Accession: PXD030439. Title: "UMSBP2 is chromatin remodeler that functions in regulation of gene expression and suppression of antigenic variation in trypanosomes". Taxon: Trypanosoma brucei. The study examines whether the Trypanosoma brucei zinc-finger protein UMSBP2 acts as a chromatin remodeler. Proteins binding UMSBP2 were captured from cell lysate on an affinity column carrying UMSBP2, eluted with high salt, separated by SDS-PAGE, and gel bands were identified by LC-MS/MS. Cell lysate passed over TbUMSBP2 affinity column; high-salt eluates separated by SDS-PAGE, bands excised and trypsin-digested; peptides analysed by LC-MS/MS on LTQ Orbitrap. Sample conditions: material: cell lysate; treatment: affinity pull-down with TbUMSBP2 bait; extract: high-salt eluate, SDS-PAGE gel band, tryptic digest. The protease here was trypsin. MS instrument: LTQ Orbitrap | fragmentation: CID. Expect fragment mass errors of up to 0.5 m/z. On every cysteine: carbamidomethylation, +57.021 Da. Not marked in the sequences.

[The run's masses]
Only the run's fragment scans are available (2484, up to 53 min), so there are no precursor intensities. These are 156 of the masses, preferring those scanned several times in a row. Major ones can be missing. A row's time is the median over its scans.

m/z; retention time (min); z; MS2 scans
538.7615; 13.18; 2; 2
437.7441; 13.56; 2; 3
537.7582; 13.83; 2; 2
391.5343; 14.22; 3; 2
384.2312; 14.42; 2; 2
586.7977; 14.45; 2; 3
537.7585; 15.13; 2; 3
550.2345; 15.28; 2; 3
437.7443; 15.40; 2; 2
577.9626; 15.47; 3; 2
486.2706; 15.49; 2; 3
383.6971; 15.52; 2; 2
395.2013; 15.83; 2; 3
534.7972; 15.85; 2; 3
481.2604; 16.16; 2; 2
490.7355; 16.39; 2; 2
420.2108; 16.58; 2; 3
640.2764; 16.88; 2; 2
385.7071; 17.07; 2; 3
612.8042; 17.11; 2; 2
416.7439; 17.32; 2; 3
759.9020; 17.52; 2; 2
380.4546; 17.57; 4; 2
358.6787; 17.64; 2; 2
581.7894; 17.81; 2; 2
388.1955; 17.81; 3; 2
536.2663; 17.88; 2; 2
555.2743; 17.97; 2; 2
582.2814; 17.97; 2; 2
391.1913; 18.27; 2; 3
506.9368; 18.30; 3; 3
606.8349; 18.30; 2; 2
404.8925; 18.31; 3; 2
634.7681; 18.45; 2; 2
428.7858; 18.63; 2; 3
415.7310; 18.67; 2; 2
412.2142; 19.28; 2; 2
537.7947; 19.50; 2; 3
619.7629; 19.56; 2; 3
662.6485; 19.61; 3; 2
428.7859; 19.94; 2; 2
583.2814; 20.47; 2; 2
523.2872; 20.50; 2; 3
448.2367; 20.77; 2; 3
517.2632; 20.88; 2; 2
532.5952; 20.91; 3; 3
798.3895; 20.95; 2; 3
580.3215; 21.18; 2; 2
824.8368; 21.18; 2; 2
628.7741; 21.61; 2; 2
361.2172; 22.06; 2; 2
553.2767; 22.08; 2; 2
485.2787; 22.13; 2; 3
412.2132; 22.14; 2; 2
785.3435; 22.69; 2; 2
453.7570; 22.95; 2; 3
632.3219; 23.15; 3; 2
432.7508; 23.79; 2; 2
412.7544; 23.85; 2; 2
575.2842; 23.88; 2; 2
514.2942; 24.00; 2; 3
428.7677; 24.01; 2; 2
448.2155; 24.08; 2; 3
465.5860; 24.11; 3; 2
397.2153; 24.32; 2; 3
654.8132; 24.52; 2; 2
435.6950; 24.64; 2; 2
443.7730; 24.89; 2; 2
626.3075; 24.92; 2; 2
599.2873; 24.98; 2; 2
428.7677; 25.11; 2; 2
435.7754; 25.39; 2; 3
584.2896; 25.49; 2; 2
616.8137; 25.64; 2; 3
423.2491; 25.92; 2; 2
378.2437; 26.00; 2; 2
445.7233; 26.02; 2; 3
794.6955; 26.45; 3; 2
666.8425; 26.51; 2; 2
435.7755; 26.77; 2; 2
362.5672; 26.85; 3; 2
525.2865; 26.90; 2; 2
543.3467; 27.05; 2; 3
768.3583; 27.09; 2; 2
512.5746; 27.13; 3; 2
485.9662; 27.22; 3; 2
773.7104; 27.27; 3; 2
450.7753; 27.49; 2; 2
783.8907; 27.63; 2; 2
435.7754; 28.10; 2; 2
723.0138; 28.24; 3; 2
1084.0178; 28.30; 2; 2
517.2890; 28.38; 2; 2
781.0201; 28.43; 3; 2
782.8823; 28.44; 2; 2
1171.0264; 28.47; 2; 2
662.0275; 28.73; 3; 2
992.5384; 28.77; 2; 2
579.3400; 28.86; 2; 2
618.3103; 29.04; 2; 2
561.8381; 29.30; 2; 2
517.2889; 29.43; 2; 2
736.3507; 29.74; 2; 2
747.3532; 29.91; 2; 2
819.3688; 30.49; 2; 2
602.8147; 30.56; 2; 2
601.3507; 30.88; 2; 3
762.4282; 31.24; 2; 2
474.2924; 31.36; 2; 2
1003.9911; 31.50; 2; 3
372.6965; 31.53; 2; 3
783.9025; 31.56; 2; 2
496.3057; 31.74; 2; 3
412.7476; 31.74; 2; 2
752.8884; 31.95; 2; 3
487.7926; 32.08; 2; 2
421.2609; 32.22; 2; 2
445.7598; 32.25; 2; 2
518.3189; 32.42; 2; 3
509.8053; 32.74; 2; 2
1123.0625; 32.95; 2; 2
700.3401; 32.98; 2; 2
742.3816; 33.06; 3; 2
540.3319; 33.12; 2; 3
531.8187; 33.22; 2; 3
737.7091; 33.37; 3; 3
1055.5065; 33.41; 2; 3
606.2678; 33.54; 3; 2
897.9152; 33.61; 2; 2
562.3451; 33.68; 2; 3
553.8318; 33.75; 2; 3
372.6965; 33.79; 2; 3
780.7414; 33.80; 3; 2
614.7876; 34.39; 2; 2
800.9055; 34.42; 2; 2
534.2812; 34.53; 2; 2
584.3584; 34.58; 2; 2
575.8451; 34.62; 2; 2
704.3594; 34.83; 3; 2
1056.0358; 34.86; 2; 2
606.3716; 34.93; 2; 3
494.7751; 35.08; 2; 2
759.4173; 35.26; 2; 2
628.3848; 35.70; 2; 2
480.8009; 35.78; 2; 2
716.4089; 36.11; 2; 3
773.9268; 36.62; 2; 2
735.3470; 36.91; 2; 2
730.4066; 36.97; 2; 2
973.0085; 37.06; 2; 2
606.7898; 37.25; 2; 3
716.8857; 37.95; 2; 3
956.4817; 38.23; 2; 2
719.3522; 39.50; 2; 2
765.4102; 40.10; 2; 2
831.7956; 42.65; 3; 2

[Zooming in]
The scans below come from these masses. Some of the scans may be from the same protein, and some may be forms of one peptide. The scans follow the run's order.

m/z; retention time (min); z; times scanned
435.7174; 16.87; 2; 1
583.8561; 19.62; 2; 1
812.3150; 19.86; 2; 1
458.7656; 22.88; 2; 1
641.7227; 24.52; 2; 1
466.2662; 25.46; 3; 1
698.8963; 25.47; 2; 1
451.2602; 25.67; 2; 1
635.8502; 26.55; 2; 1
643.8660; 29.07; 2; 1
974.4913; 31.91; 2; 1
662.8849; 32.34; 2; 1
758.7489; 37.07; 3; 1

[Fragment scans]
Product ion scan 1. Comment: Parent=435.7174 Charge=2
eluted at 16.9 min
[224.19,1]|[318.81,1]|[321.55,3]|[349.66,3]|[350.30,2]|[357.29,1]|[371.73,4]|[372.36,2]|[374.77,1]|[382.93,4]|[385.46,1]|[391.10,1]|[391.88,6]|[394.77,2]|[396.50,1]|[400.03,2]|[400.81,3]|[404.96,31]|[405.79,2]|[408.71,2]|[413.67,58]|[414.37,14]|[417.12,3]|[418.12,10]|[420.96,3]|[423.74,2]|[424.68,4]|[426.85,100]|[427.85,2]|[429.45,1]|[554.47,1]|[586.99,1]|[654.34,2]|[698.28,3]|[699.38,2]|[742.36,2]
Matched peaks: -
Suggested sequence: unidentified

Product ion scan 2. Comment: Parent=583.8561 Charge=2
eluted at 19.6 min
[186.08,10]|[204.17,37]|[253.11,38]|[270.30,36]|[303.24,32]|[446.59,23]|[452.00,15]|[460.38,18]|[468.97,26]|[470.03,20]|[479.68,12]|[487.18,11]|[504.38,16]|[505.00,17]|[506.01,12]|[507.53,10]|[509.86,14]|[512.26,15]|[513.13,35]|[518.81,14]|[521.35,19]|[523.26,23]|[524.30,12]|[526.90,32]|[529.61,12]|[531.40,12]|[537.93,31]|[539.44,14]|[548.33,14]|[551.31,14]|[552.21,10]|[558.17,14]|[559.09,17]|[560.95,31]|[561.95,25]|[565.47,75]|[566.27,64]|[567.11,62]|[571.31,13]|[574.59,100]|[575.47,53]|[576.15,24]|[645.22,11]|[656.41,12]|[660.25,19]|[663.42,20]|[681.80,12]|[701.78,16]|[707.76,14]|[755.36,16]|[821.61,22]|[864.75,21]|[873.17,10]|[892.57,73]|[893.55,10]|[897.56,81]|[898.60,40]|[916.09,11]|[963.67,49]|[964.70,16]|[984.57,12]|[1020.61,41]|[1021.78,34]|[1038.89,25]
Matched peaks: 204.17 (y2), 460.38 (y5), 897.56 (y9), 270.30 (b2), 821.61 (b7), 892.57 (b8), 963.67 (b9), 1020.61 (b10), 186.08 (y2-18), 571.31 (y6-17), 253.11 (b2-17), 574.59 (precursor-18^2), 893.55 (b8 13C), 898.60 (y9 13C), 964.70 (b9 13C), 1021.78 (b10 13C)
Suggested sequence: IRPVLQNAAGK [high, 99%]
From: Phosphatidylinositol 4-phosphate 5-kinase (Tb07.21H15.560, Q57XR1)

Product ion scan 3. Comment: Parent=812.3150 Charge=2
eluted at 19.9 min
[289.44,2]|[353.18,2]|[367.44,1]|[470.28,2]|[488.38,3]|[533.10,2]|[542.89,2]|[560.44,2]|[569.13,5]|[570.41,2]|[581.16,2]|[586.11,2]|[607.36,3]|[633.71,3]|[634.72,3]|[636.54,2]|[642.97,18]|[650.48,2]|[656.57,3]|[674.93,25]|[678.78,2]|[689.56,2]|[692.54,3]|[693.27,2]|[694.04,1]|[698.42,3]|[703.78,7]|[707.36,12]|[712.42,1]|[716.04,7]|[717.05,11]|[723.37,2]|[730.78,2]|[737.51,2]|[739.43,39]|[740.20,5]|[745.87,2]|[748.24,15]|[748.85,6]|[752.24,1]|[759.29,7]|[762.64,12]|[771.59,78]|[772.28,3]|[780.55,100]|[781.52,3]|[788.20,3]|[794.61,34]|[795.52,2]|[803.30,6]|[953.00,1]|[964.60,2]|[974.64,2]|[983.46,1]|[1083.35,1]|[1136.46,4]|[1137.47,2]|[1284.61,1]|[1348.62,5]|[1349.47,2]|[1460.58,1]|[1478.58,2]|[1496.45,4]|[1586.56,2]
Matched peaks: -
Suggested sequence: unidentified

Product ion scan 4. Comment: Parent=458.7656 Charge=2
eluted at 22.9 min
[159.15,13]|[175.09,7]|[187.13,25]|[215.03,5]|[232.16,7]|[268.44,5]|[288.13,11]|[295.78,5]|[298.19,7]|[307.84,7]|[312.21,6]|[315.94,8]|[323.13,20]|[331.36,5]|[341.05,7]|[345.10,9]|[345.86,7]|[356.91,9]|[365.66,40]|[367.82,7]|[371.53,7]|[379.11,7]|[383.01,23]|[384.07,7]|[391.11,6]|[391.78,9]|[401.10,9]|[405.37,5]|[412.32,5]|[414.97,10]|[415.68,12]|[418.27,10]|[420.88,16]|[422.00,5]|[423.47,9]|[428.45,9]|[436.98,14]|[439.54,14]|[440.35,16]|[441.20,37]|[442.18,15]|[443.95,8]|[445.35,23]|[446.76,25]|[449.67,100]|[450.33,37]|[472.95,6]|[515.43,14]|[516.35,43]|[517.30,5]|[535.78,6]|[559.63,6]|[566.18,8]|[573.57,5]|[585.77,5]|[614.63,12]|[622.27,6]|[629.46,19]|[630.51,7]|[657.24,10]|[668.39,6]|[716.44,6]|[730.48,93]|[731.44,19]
Matched peaks: 175.09 (y1), 232.16 (y2), 331.36 (y3), 445.35 (y4), 516.35 (y5), 629.46 (y6), 730.48 (y7), 365.66 (y7^2), 187.13 (b2), 288.13 (b3), 668.39 (b7-17), 159.15 (a2), 449.67 (precursor-18^2), 517.30 (y5 13C), 630.51 (y6 13C), 731.44 (y7 13C)
Suggested sequence: SVTLANVGR [high, 99%]
From: NAD-specific glutamate dehydrogenase (Tb09.160.4310, Q38EX6)

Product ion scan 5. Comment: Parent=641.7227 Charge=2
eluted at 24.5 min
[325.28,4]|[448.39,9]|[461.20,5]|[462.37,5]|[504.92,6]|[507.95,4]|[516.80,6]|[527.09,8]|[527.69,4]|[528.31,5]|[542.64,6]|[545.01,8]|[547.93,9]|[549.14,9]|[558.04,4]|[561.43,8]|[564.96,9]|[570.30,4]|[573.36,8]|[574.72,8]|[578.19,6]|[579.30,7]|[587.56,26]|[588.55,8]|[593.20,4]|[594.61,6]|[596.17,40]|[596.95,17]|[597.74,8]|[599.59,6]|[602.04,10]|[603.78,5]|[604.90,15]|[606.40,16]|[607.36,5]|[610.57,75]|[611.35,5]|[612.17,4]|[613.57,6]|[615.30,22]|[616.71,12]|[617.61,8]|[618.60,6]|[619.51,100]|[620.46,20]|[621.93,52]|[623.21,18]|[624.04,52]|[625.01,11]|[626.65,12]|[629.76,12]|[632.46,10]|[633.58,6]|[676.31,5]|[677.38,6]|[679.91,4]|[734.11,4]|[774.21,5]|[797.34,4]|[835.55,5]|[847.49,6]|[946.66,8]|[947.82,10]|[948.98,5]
Matched peaks: -
Suggested sequence: unidentified

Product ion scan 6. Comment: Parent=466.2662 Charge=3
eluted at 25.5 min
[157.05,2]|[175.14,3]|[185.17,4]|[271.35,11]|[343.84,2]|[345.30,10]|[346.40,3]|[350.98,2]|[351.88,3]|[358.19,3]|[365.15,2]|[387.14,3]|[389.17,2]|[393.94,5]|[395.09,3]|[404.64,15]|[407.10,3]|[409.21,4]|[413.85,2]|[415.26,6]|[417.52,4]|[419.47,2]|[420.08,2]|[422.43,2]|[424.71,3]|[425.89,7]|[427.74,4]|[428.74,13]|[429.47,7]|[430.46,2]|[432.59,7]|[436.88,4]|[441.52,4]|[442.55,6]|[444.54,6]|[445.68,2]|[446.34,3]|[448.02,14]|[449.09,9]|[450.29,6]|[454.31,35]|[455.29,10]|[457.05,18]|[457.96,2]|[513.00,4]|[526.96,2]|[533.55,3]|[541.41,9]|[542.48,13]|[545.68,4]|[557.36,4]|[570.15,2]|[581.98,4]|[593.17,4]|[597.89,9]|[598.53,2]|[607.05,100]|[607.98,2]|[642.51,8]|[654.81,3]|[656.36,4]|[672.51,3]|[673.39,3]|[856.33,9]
Matched peaks: 175.14 (y1), 345.30 (y3), 541.41 (y5), 271.35 (y5^2), 656.36 (y6), 542.48 (y10^2), 607.05 (y11^2), 642.51 (y12^2), 185.17 (b2), 856.33 (b8), 597.89 (y11-18^2), 428.74 (b8^2 or y12^3)
Suggested sequence: LAEEGKLDPVIGR [high, 99%]
From: Heat shock protein 100 (HSP100, P31543)

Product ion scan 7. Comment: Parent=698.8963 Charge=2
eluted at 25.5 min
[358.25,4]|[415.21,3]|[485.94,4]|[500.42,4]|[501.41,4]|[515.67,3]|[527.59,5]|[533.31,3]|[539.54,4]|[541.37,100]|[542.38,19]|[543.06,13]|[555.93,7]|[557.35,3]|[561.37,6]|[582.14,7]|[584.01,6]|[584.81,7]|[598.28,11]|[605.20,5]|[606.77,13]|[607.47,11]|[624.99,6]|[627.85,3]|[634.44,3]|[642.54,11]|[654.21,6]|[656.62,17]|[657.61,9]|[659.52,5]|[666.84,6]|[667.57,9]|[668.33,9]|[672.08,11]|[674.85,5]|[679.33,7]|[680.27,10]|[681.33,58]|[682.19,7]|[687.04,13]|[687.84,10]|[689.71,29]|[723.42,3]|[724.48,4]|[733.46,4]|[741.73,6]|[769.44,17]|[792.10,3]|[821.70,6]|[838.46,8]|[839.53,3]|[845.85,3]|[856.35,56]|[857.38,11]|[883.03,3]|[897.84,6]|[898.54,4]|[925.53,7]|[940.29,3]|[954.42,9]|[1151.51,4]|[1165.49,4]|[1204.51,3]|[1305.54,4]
Same neutral mass as scan 6, in a different charge state and at about the same time. Shared peaks include scan 6's b8, y5, y6, y11^2 and y12^2.
Matched peaks: 541.37 (y5), 656.62 (y6), 769.44 (y7), 954.42 (y9), 606.77 (y11^2), 642.54 (y12^2), 500.42 (b5), 856.35 (b8), 1165.49 (b11), 723.42 (b7-18), 724.48 (b7-17), 838.46 (b8-18), 1204.51 (b12-18), 415.21 (a4), 925.53 (a9), 689.71 (precursor-18^2), 542.38 (y5 13C), 657.61 (y6 13C), 857.38 (b8 13C)
Suggested sequence: LAEEGKLDPVIGR [high, 99%]
From: Heat shock protein 100 (HSP100, P31543)

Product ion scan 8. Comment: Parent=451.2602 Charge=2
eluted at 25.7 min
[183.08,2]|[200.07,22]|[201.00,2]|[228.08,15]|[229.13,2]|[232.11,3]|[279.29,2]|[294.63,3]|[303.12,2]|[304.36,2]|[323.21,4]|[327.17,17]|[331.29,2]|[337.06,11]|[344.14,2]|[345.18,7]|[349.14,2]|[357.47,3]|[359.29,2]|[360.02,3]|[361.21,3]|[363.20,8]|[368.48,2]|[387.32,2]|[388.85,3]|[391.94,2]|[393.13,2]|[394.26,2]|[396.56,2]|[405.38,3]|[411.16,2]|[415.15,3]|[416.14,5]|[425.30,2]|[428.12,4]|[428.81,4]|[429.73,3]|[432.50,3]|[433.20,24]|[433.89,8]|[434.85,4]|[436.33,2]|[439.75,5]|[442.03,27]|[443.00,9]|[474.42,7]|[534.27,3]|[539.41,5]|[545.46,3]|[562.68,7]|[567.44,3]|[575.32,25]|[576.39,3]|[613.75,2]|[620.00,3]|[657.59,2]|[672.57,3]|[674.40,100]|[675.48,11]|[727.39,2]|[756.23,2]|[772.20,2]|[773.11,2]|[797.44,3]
Matched peaks: 232.11 (y2), 345.18 (y3), 575.32 (y5), 674.40 (y6), 228.08 (b2), 327.17 (b3), 727.39 (b7), 200.07 (a2), 442.03 (precursor-18^2), 576.39 (y5 13C), 675.48 (y6 13C)
Suggested sequence: NIVTEIGR [high, 99%]
From: Heat shock protein 100 (HSP100, P31543)

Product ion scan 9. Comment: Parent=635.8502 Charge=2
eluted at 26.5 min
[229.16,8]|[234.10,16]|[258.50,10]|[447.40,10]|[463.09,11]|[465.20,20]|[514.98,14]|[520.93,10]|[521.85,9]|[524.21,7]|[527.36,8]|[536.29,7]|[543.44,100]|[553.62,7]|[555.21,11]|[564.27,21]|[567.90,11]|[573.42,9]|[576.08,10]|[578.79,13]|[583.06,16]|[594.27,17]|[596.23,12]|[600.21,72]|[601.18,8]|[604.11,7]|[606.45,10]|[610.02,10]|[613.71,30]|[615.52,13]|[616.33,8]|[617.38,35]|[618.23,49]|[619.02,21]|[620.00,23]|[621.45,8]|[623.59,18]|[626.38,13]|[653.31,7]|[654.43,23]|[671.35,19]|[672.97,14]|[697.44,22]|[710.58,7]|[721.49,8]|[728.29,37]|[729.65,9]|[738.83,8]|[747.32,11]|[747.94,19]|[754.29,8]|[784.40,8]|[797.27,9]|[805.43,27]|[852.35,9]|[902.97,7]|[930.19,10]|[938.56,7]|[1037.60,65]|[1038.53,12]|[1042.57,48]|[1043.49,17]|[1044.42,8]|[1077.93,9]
Matched peaks: 234.10 (y2), 543.44 (y5), 671.35 (y6), 784.40 (y7), 1042.57 (y9), 229.16 (b2), 600.21 (b5), 728.29 (b6), 938.56 (b8), 1037.60 (b9), 653.31 (y6-18), 601.18 (b5 13C), 1038.53 (b9 13C), 1043.49 (y9 13C)
Suggested sequence: VEEELQPLVSK [high, 99%]
From: Heat shock protein 100 (HSP100, P31543)

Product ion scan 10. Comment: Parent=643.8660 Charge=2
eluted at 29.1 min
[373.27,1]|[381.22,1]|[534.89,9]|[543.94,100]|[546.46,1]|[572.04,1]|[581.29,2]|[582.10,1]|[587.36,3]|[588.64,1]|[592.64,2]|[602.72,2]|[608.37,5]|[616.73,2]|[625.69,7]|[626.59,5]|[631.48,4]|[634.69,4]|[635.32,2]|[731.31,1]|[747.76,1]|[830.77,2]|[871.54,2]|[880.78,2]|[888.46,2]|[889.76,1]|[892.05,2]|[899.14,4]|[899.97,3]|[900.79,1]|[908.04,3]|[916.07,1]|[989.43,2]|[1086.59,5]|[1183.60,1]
Matched peaks: 587.36 (y5), 888.46 (y8), 1086.59 (y10), 543.94 (y10^2), 871.54 (y8-17), 534.89 (y10-18^2), 634.69 (precursor-18^2)
Suggested sequence: LSPTGDETIILK [fairly high, 90%]
From: Phosphatidylinositol 4-phosphate 5-kinase (Tb07.21H15.560, Q57XR1)

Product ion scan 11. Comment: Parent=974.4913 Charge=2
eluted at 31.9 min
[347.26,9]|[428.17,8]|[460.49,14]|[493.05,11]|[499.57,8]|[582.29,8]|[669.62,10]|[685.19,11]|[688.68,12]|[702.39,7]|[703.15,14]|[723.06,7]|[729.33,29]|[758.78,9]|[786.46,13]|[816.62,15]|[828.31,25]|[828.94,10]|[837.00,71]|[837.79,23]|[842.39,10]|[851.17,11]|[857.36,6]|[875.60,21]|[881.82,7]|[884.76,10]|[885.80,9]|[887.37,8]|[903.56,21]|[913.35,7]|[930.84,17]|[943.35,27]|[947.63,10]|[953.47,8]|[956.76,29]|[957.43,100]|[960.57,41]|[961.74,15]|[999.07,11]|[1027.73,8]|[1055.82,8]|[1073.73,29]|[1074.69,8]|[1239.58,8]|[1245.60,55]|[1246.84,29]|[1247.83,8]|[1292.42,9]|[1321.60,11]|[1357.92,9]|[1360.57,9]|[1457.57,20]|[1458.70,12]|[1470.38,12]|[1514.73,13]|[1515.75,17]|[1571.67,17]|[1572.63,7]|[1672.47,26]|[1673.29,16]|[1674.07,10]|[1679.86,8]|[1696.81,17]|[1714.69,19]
Matched peaks: 347.26 (y3), 460.49 (y4), 702.39 (y6), 816.62 (y7), 903.56 (y8), 960.57 (y9), 1073.73 (y10), 1245.60 (y12), 1360.57 (y13), 1457.57 (y14), 729.33 (y14^2), 1514.73 (y15), 1571.67 (y16), 786.46 (y16^2), 837.00 (y17^2), 703.15 (b7), 875.60 (b9), 1714.69 (b17), 685.19 (b7-18), 857.36 (b9-18), 1027.73 (b11-18), 1696.81 (b17-18), 961.74 (y9 13C), 1074.69 (y10 13C), 1458.70 (y14 13C), 1572.63 (y16 13C)
Suggested sequence: FQTGGPDGDLGSNEILLSK [high, 99%]
From: NAD-specific glutamate dehydrogenase (Tb09.160.4310, Q38EX6)

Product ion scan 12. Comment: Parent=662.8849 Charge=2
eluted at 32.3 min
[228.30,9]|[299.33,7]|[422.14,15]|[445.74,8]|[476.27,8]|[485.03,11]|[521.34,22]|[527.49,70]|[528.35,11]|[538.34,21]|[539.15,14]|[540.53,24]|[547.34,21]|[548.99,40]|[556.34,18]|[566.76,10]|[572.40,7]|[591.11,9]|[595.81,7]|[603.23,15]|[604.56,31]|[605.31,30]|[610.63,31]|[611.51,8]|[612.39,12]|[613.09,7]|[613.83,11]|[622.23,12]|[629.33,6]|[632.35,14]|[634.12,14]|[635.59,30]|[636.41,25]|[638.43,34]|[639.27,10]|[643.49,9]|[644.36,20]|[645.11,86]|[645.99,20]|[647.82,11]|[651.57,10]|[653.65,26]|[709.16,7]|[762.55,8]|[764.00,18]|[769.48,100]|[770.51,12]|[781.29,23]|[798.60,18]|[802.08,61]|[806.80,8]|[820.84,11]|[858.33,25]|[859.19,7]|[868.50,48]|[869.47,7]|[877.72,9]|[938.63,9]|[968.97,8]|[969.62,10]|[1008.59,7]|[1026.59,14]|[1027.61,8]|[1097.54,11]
Matched peaks: 527.49 (y5), 769.48 (y7), 868.50 (y8), 969.62 (y9), 1026.59 (y10), 1097.54 (y11), 228.30 (b2), 556.34 (b6), 798.60 (b8), 476.27 (y9-18^2), 538.34 (b6-18), 528.35 (y5 13C), 770.51 (y7 13C), 869.47 (y8 13C), 1027.61 (y10 13C)
Suggested sequence: LNAGTVLEPLAAR [high, 99%]
From: Heat shock protein 100 (HSP100, P31543)

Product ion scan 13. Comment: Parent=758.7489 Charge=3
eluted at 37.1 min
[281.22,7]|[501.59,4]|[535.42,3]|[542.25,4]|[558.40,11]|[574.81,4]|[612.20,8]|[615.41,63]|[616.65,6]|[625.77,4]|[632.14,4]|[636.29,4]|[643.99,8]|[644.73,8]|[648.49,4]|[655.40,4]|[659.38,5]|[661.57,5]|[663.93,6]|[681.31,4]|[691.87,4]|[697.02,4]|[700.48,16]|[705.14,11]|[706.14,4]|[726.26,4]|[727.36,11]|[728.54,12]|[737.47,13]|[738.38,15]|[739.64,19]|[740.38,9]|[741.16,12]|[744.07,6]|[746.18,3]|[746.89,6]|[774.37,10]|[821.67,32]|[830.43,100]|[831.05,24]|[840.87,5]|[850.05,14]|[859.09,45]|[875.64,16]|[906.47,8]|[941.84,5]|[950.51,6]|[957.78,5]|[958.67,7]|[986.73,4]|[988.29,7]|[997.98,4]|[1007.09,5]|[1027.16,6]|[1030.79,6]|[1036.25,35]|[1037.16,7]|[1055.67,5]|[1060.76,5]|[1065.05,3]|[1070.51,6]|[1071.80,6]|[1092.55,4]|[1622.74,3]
Matched peaks: 558.40 (y6), 615.41 (y7), 728.54 (y8), 875.64 (y9), 612.20 (y12^2), 643.99 (b13^2), 700.48 (b14^2), 774.37 (b15^2), 830.43 (b16^2), 859.09 (b17^2), 986.73 (b20^2), 1036.25 (b21^2), 737.47 (y15-18^2), 821.67 (b16-18^2), 850.05 (b17-18^2), 1027.16 (b21-18^2), 1055.67 (b22-18^2)
Suggested sequence: AGLSRPNSPTASFLFLGPTGVGK [high, 99%]
From: Heat shock protein 100 (HSP100, P31543)

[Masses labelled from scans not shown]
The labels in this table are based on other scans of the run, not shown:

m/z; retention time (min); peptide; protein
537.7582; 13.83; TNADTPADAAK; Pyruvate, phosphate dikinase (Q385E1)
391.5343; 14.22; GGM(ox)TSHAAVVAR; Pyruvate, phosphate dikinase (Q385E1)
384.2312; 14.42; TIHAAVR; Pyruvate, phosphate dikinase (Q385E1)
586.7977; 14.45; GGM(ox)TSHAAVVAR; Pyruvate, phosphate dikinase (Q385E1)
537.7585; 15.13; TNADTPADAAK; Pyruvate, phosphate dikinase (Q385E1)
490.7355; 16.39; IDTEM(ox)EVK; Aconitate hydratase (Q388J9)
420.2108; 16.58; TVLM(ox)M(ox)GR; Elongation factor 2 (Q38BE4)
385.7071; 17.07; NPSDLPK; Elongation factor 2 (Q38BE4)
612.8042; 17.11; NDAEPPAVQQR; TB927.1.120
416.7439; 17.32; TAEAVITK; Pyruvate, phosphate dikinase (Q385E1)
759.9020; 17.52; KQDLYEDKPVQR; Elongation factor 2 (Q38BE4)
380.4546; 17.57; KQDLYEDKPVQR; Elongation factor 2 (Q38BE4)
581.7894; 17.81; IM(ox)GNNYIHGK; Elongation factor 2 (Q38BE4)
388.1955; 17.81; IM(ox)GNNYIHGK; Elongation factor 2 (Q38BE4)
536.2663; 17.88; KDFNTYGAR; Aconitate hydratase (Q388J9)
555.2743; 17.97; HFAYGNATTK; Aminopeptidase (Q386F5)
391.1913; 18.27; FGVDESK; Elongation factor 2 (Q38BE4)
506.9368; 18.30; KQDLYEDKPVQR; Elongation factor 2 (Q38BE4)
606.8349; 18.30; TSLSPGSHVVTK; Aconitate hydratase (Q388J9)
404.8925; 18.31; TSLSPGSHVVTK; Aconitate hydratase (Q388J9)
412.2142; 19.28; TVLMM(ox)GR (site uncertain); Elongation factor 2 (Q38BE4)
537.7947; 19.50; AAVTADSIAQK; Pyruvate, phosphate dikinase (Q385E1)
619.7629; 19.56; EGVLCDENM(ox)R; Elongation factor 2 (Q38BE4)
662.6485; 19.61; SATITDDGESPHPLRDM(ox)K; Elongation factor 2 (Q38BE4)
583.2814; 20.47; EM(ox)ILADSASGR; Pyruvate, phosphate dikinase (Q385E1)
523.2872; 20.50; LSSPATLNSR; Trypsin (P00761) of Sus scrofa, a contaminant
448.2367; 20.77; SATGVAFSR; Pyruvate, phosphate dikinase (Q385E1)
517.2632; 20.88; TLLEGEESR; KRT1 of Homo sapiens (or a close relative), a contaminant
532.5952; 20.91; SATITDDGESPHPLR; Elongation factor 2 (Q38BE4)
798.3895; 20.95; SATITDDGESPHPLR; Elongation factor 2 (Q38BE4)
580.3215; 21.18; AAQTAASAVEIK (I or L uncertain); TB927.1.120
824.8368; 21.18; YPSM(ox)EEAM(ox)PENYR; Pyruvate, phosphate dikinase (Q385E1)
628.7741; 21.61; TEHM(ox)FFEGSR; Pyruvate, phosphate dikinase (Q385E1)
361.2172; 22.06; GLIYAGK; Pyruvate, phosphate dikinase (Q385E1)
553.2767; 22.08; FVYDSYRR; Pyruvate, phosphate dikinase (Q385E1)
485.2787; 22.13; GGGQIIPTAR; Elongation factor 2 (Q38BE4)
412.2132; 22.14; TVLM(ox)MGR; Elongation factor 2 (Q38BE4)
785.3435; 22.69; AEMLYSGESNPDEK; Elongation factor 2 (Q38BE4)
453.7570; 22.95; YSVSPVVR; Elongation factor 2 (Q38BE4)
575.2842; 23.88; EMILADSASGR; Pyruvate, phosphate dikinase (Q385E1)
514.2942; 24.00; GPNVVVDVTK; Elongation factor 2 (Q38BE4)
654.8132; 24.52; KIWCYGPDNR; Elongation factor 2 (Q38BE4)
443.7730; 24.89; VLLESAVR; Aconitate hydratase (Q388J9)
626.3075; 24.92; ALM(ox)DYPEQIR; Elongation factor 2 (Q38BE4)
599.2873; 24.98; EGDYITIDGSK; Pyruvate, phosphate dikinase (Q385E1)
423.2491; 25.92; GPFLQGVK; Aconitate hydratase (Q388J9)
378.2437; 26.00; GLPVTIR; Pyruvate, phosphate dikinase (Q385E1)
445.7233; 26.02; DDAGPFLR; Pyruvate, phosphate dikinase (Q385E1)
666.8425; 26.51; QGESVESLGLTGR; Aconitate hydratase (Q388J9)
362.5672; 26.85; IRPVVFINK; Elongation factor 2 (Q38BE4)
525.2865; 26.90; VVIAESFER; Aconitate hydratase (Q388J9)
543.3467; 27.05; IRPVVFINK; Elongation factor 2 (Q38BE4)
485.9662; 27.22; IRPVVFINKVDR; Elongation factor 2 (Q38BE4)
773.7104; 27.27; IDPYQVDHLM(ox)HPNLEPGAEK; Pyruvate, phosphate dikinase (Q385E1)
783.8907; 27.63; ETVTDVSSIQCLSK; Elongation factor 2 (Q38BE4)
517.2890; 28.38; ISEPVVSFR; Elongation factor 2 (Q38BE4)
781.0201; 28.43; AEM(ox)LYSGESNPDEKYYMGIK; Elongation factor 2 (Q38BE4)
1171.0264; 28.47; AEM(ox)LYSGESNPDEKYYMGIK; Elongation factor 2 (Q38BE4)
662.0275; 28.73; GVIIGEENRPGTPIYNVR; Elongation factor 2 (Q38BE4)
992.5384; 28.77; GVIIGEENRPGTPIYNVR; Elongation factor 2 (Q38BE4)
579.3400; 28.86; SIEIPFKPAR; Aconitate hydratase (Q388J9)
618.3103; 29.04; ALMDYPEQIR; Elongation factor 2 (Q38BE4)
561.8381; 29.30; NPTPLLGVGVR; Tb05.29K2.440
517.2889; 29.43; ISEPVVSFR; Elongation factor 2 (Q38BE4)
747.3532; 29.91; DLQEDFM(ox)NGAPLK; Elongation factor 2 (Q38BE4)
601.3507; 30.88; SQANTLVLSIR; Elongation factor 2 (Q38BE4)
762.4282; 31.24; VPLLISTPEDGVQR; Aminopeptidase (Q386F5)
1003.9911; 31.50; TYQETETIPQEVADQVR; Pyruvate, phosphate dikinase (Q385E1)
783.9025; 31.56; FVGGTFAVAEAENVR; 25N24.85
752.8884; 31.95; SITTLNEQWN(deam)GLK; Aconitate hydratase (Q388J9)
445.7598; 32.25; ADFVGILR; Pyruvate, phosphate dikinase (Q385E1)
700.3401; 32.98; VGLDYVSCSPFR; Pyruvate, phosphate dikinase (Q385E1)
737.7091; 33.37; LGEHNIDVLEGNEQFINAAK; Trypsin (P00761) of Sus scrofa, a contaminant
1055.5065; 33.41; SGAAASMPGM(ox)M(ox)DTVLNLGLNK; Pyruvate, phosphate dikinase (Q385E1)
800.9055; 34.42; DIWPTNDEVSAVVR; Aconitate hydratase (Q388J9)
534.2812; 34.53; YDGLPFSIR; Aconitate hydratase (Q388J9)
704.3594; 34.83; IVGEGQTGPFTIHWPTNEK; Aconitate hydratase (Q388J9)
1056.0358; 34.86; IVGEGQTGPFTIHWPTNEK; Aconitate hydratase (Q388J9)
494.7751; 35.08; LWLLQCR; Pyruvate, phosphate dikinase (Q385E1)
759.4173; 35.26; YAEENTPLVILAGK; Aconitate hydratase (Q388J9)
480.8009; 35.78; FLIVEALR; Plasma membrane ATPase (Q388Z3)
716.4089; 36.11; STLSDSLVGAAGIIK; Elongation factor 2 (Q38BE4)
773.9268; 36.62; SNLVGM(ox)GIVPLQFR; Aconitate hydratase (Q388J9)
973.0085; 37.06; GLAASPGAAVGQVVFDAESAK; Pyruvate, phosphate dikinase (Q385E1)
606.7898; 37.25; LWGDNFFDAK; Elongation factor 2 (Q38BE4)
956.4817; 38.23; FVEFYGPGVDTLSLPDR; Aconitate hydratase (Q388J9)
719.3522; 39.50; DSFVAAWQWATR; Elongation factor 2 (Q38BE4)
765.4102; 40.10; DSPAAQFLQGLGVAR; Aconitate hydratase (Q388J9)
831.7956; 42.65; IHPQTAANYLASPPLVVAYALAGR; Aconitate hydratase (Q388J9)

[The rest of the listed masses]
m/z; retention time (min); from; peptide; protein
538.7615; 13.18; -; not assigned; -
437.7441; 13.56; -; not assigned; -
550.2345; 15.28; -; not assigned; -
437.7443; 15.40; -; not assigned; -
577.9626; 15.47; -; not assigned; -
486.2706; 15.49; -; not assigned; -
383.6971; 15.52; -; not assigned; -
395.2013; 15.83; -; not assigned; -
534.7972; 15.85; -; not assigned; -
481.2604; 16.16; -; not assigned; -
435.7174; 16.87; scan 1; not assigned; -
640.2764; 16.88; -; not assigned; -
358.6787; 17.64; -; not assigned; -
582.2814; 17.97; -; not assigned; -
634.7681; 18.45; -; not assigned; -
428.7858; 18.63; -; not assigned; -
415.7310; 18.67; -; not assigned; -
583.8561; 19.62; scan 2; IRPVLQNAAGK; Tb07.21H15.560
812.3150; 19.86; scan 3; not assigned; -
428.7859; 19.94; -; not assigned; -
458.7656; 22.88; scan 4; SVTLANVGR; NAD-specific glutamate dehydrogenase (Q38EX6)
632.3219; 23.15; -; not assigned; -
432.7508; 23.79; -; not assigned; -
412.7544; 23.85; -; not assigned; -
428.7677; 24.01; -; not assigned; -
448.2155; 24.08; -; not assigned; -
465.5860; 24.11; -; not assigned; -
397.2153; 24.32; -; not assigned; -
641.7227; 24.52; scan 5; not assigned; -
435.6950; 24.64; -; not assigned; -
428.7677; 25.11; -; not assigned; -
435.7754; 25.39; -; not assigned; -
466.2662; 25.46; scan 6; LAEEGKLDPVIGR; HSP100
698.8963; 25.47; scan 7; LAEEGKLDPVIGR; HSP100
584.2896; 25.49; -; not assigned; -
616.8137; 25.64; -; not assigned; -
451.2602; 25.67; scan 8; NIVTEIGR; HSP100
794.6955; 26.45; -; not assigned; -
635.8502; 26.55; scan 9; VEEELQPLVSK; HSP100
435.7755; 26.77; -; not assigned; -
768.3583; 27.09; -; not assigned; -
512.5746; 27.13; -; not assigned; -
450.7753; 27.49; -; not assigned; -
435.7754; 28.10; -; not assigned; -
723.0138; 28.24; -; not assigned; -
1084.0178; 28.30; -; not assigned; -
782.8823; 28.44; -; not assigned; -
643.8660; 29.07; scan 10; LSPTGDETIILK; Tb07.21H15.560
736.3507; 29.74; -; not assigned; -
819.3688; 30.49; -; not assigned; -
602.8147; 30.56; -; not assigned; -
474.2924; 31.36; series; likely an ethoxylated polymer, one of a series with steps of C2H4O; -
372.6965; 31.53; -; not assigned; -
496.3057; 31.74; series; likely an ethoxylated polymer, one of a series with steps of C2H4O; -
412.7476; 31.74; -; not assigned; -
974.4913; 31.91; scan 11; FQTGGPDGDLGSNEILLSK; NAD-specific glutamate dehydrogenase (Q38EX6)
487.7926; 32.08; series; likely an ethoxylated polymer, one of a series with steps of C2H4O; -
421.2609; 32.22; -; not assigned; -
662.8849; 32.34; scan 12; LNAGTVLEPLAAR; HSP100
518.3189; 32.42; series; likely an ethoxylated polymer, one of a series with steps of C2H4O; -
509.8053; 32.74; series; likely an ethoxylated polymer, one of a series with steps of C2H4O; -
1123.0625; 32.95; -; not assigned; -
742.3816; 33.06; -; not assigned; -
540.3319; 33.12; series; likely an ethoxylated polymer, one of a series with steps of C2H4O; -
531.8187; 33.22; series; likely an ethoxylated polymer, one of a series with steps of C2H4O; -
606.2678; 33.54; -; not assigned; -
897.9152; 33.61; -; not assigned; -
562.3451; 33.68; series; likely an ethoxylated polymer, one of a series with steps of C2H4O; -
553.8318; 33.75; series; likely an ethoxylated polymer, one of a series with steps of C2H4O; -
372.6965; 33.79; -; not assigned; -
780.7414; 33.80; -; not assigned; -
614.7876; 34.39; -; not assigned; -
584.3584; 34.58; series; likely an ethoxylated polymer, one of a series with steps of C2H4O; -
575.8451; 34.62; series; likely an ethoxylated polymer, one of a series with steps of C2H4O; -
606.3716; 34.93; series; likely an ethoxylated polymer, one of a series with steps of C2H4O; -
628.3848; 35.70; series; likely an ethoxylated polymer, one of a series with steps of C2H4O; -
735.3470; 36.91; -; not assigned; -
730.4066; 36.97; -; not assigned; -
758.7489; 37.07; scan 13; AGLSRPNSPTASFLFLGPTGVGK; HSP100
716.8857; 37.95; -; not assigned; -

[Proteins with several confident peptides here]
- Scans 2 and 10: 2 peptides of Phosphatidylinositol 4-phosphate 5-kinase (Tb07.21H15.560, Q57XR1). These scans cover residues 546-556 and 560-571 of its 823 residues.
- Scans 4 and 11: 2 peptides of NAD-specific glutamate dehydrogenase (Tb09.160.4310, Q38EX6). These scans cover residues 642-660 and 754-762 of its 992 residues.
- Scans 6, 7, 8, 9, 12 and 13: 5 peptides of Heat shock protein 100 (HSP100, P31543). These scans cover residues 55-67, 169-181, 449-459, 587-609 and 823-830 of its 868 residues.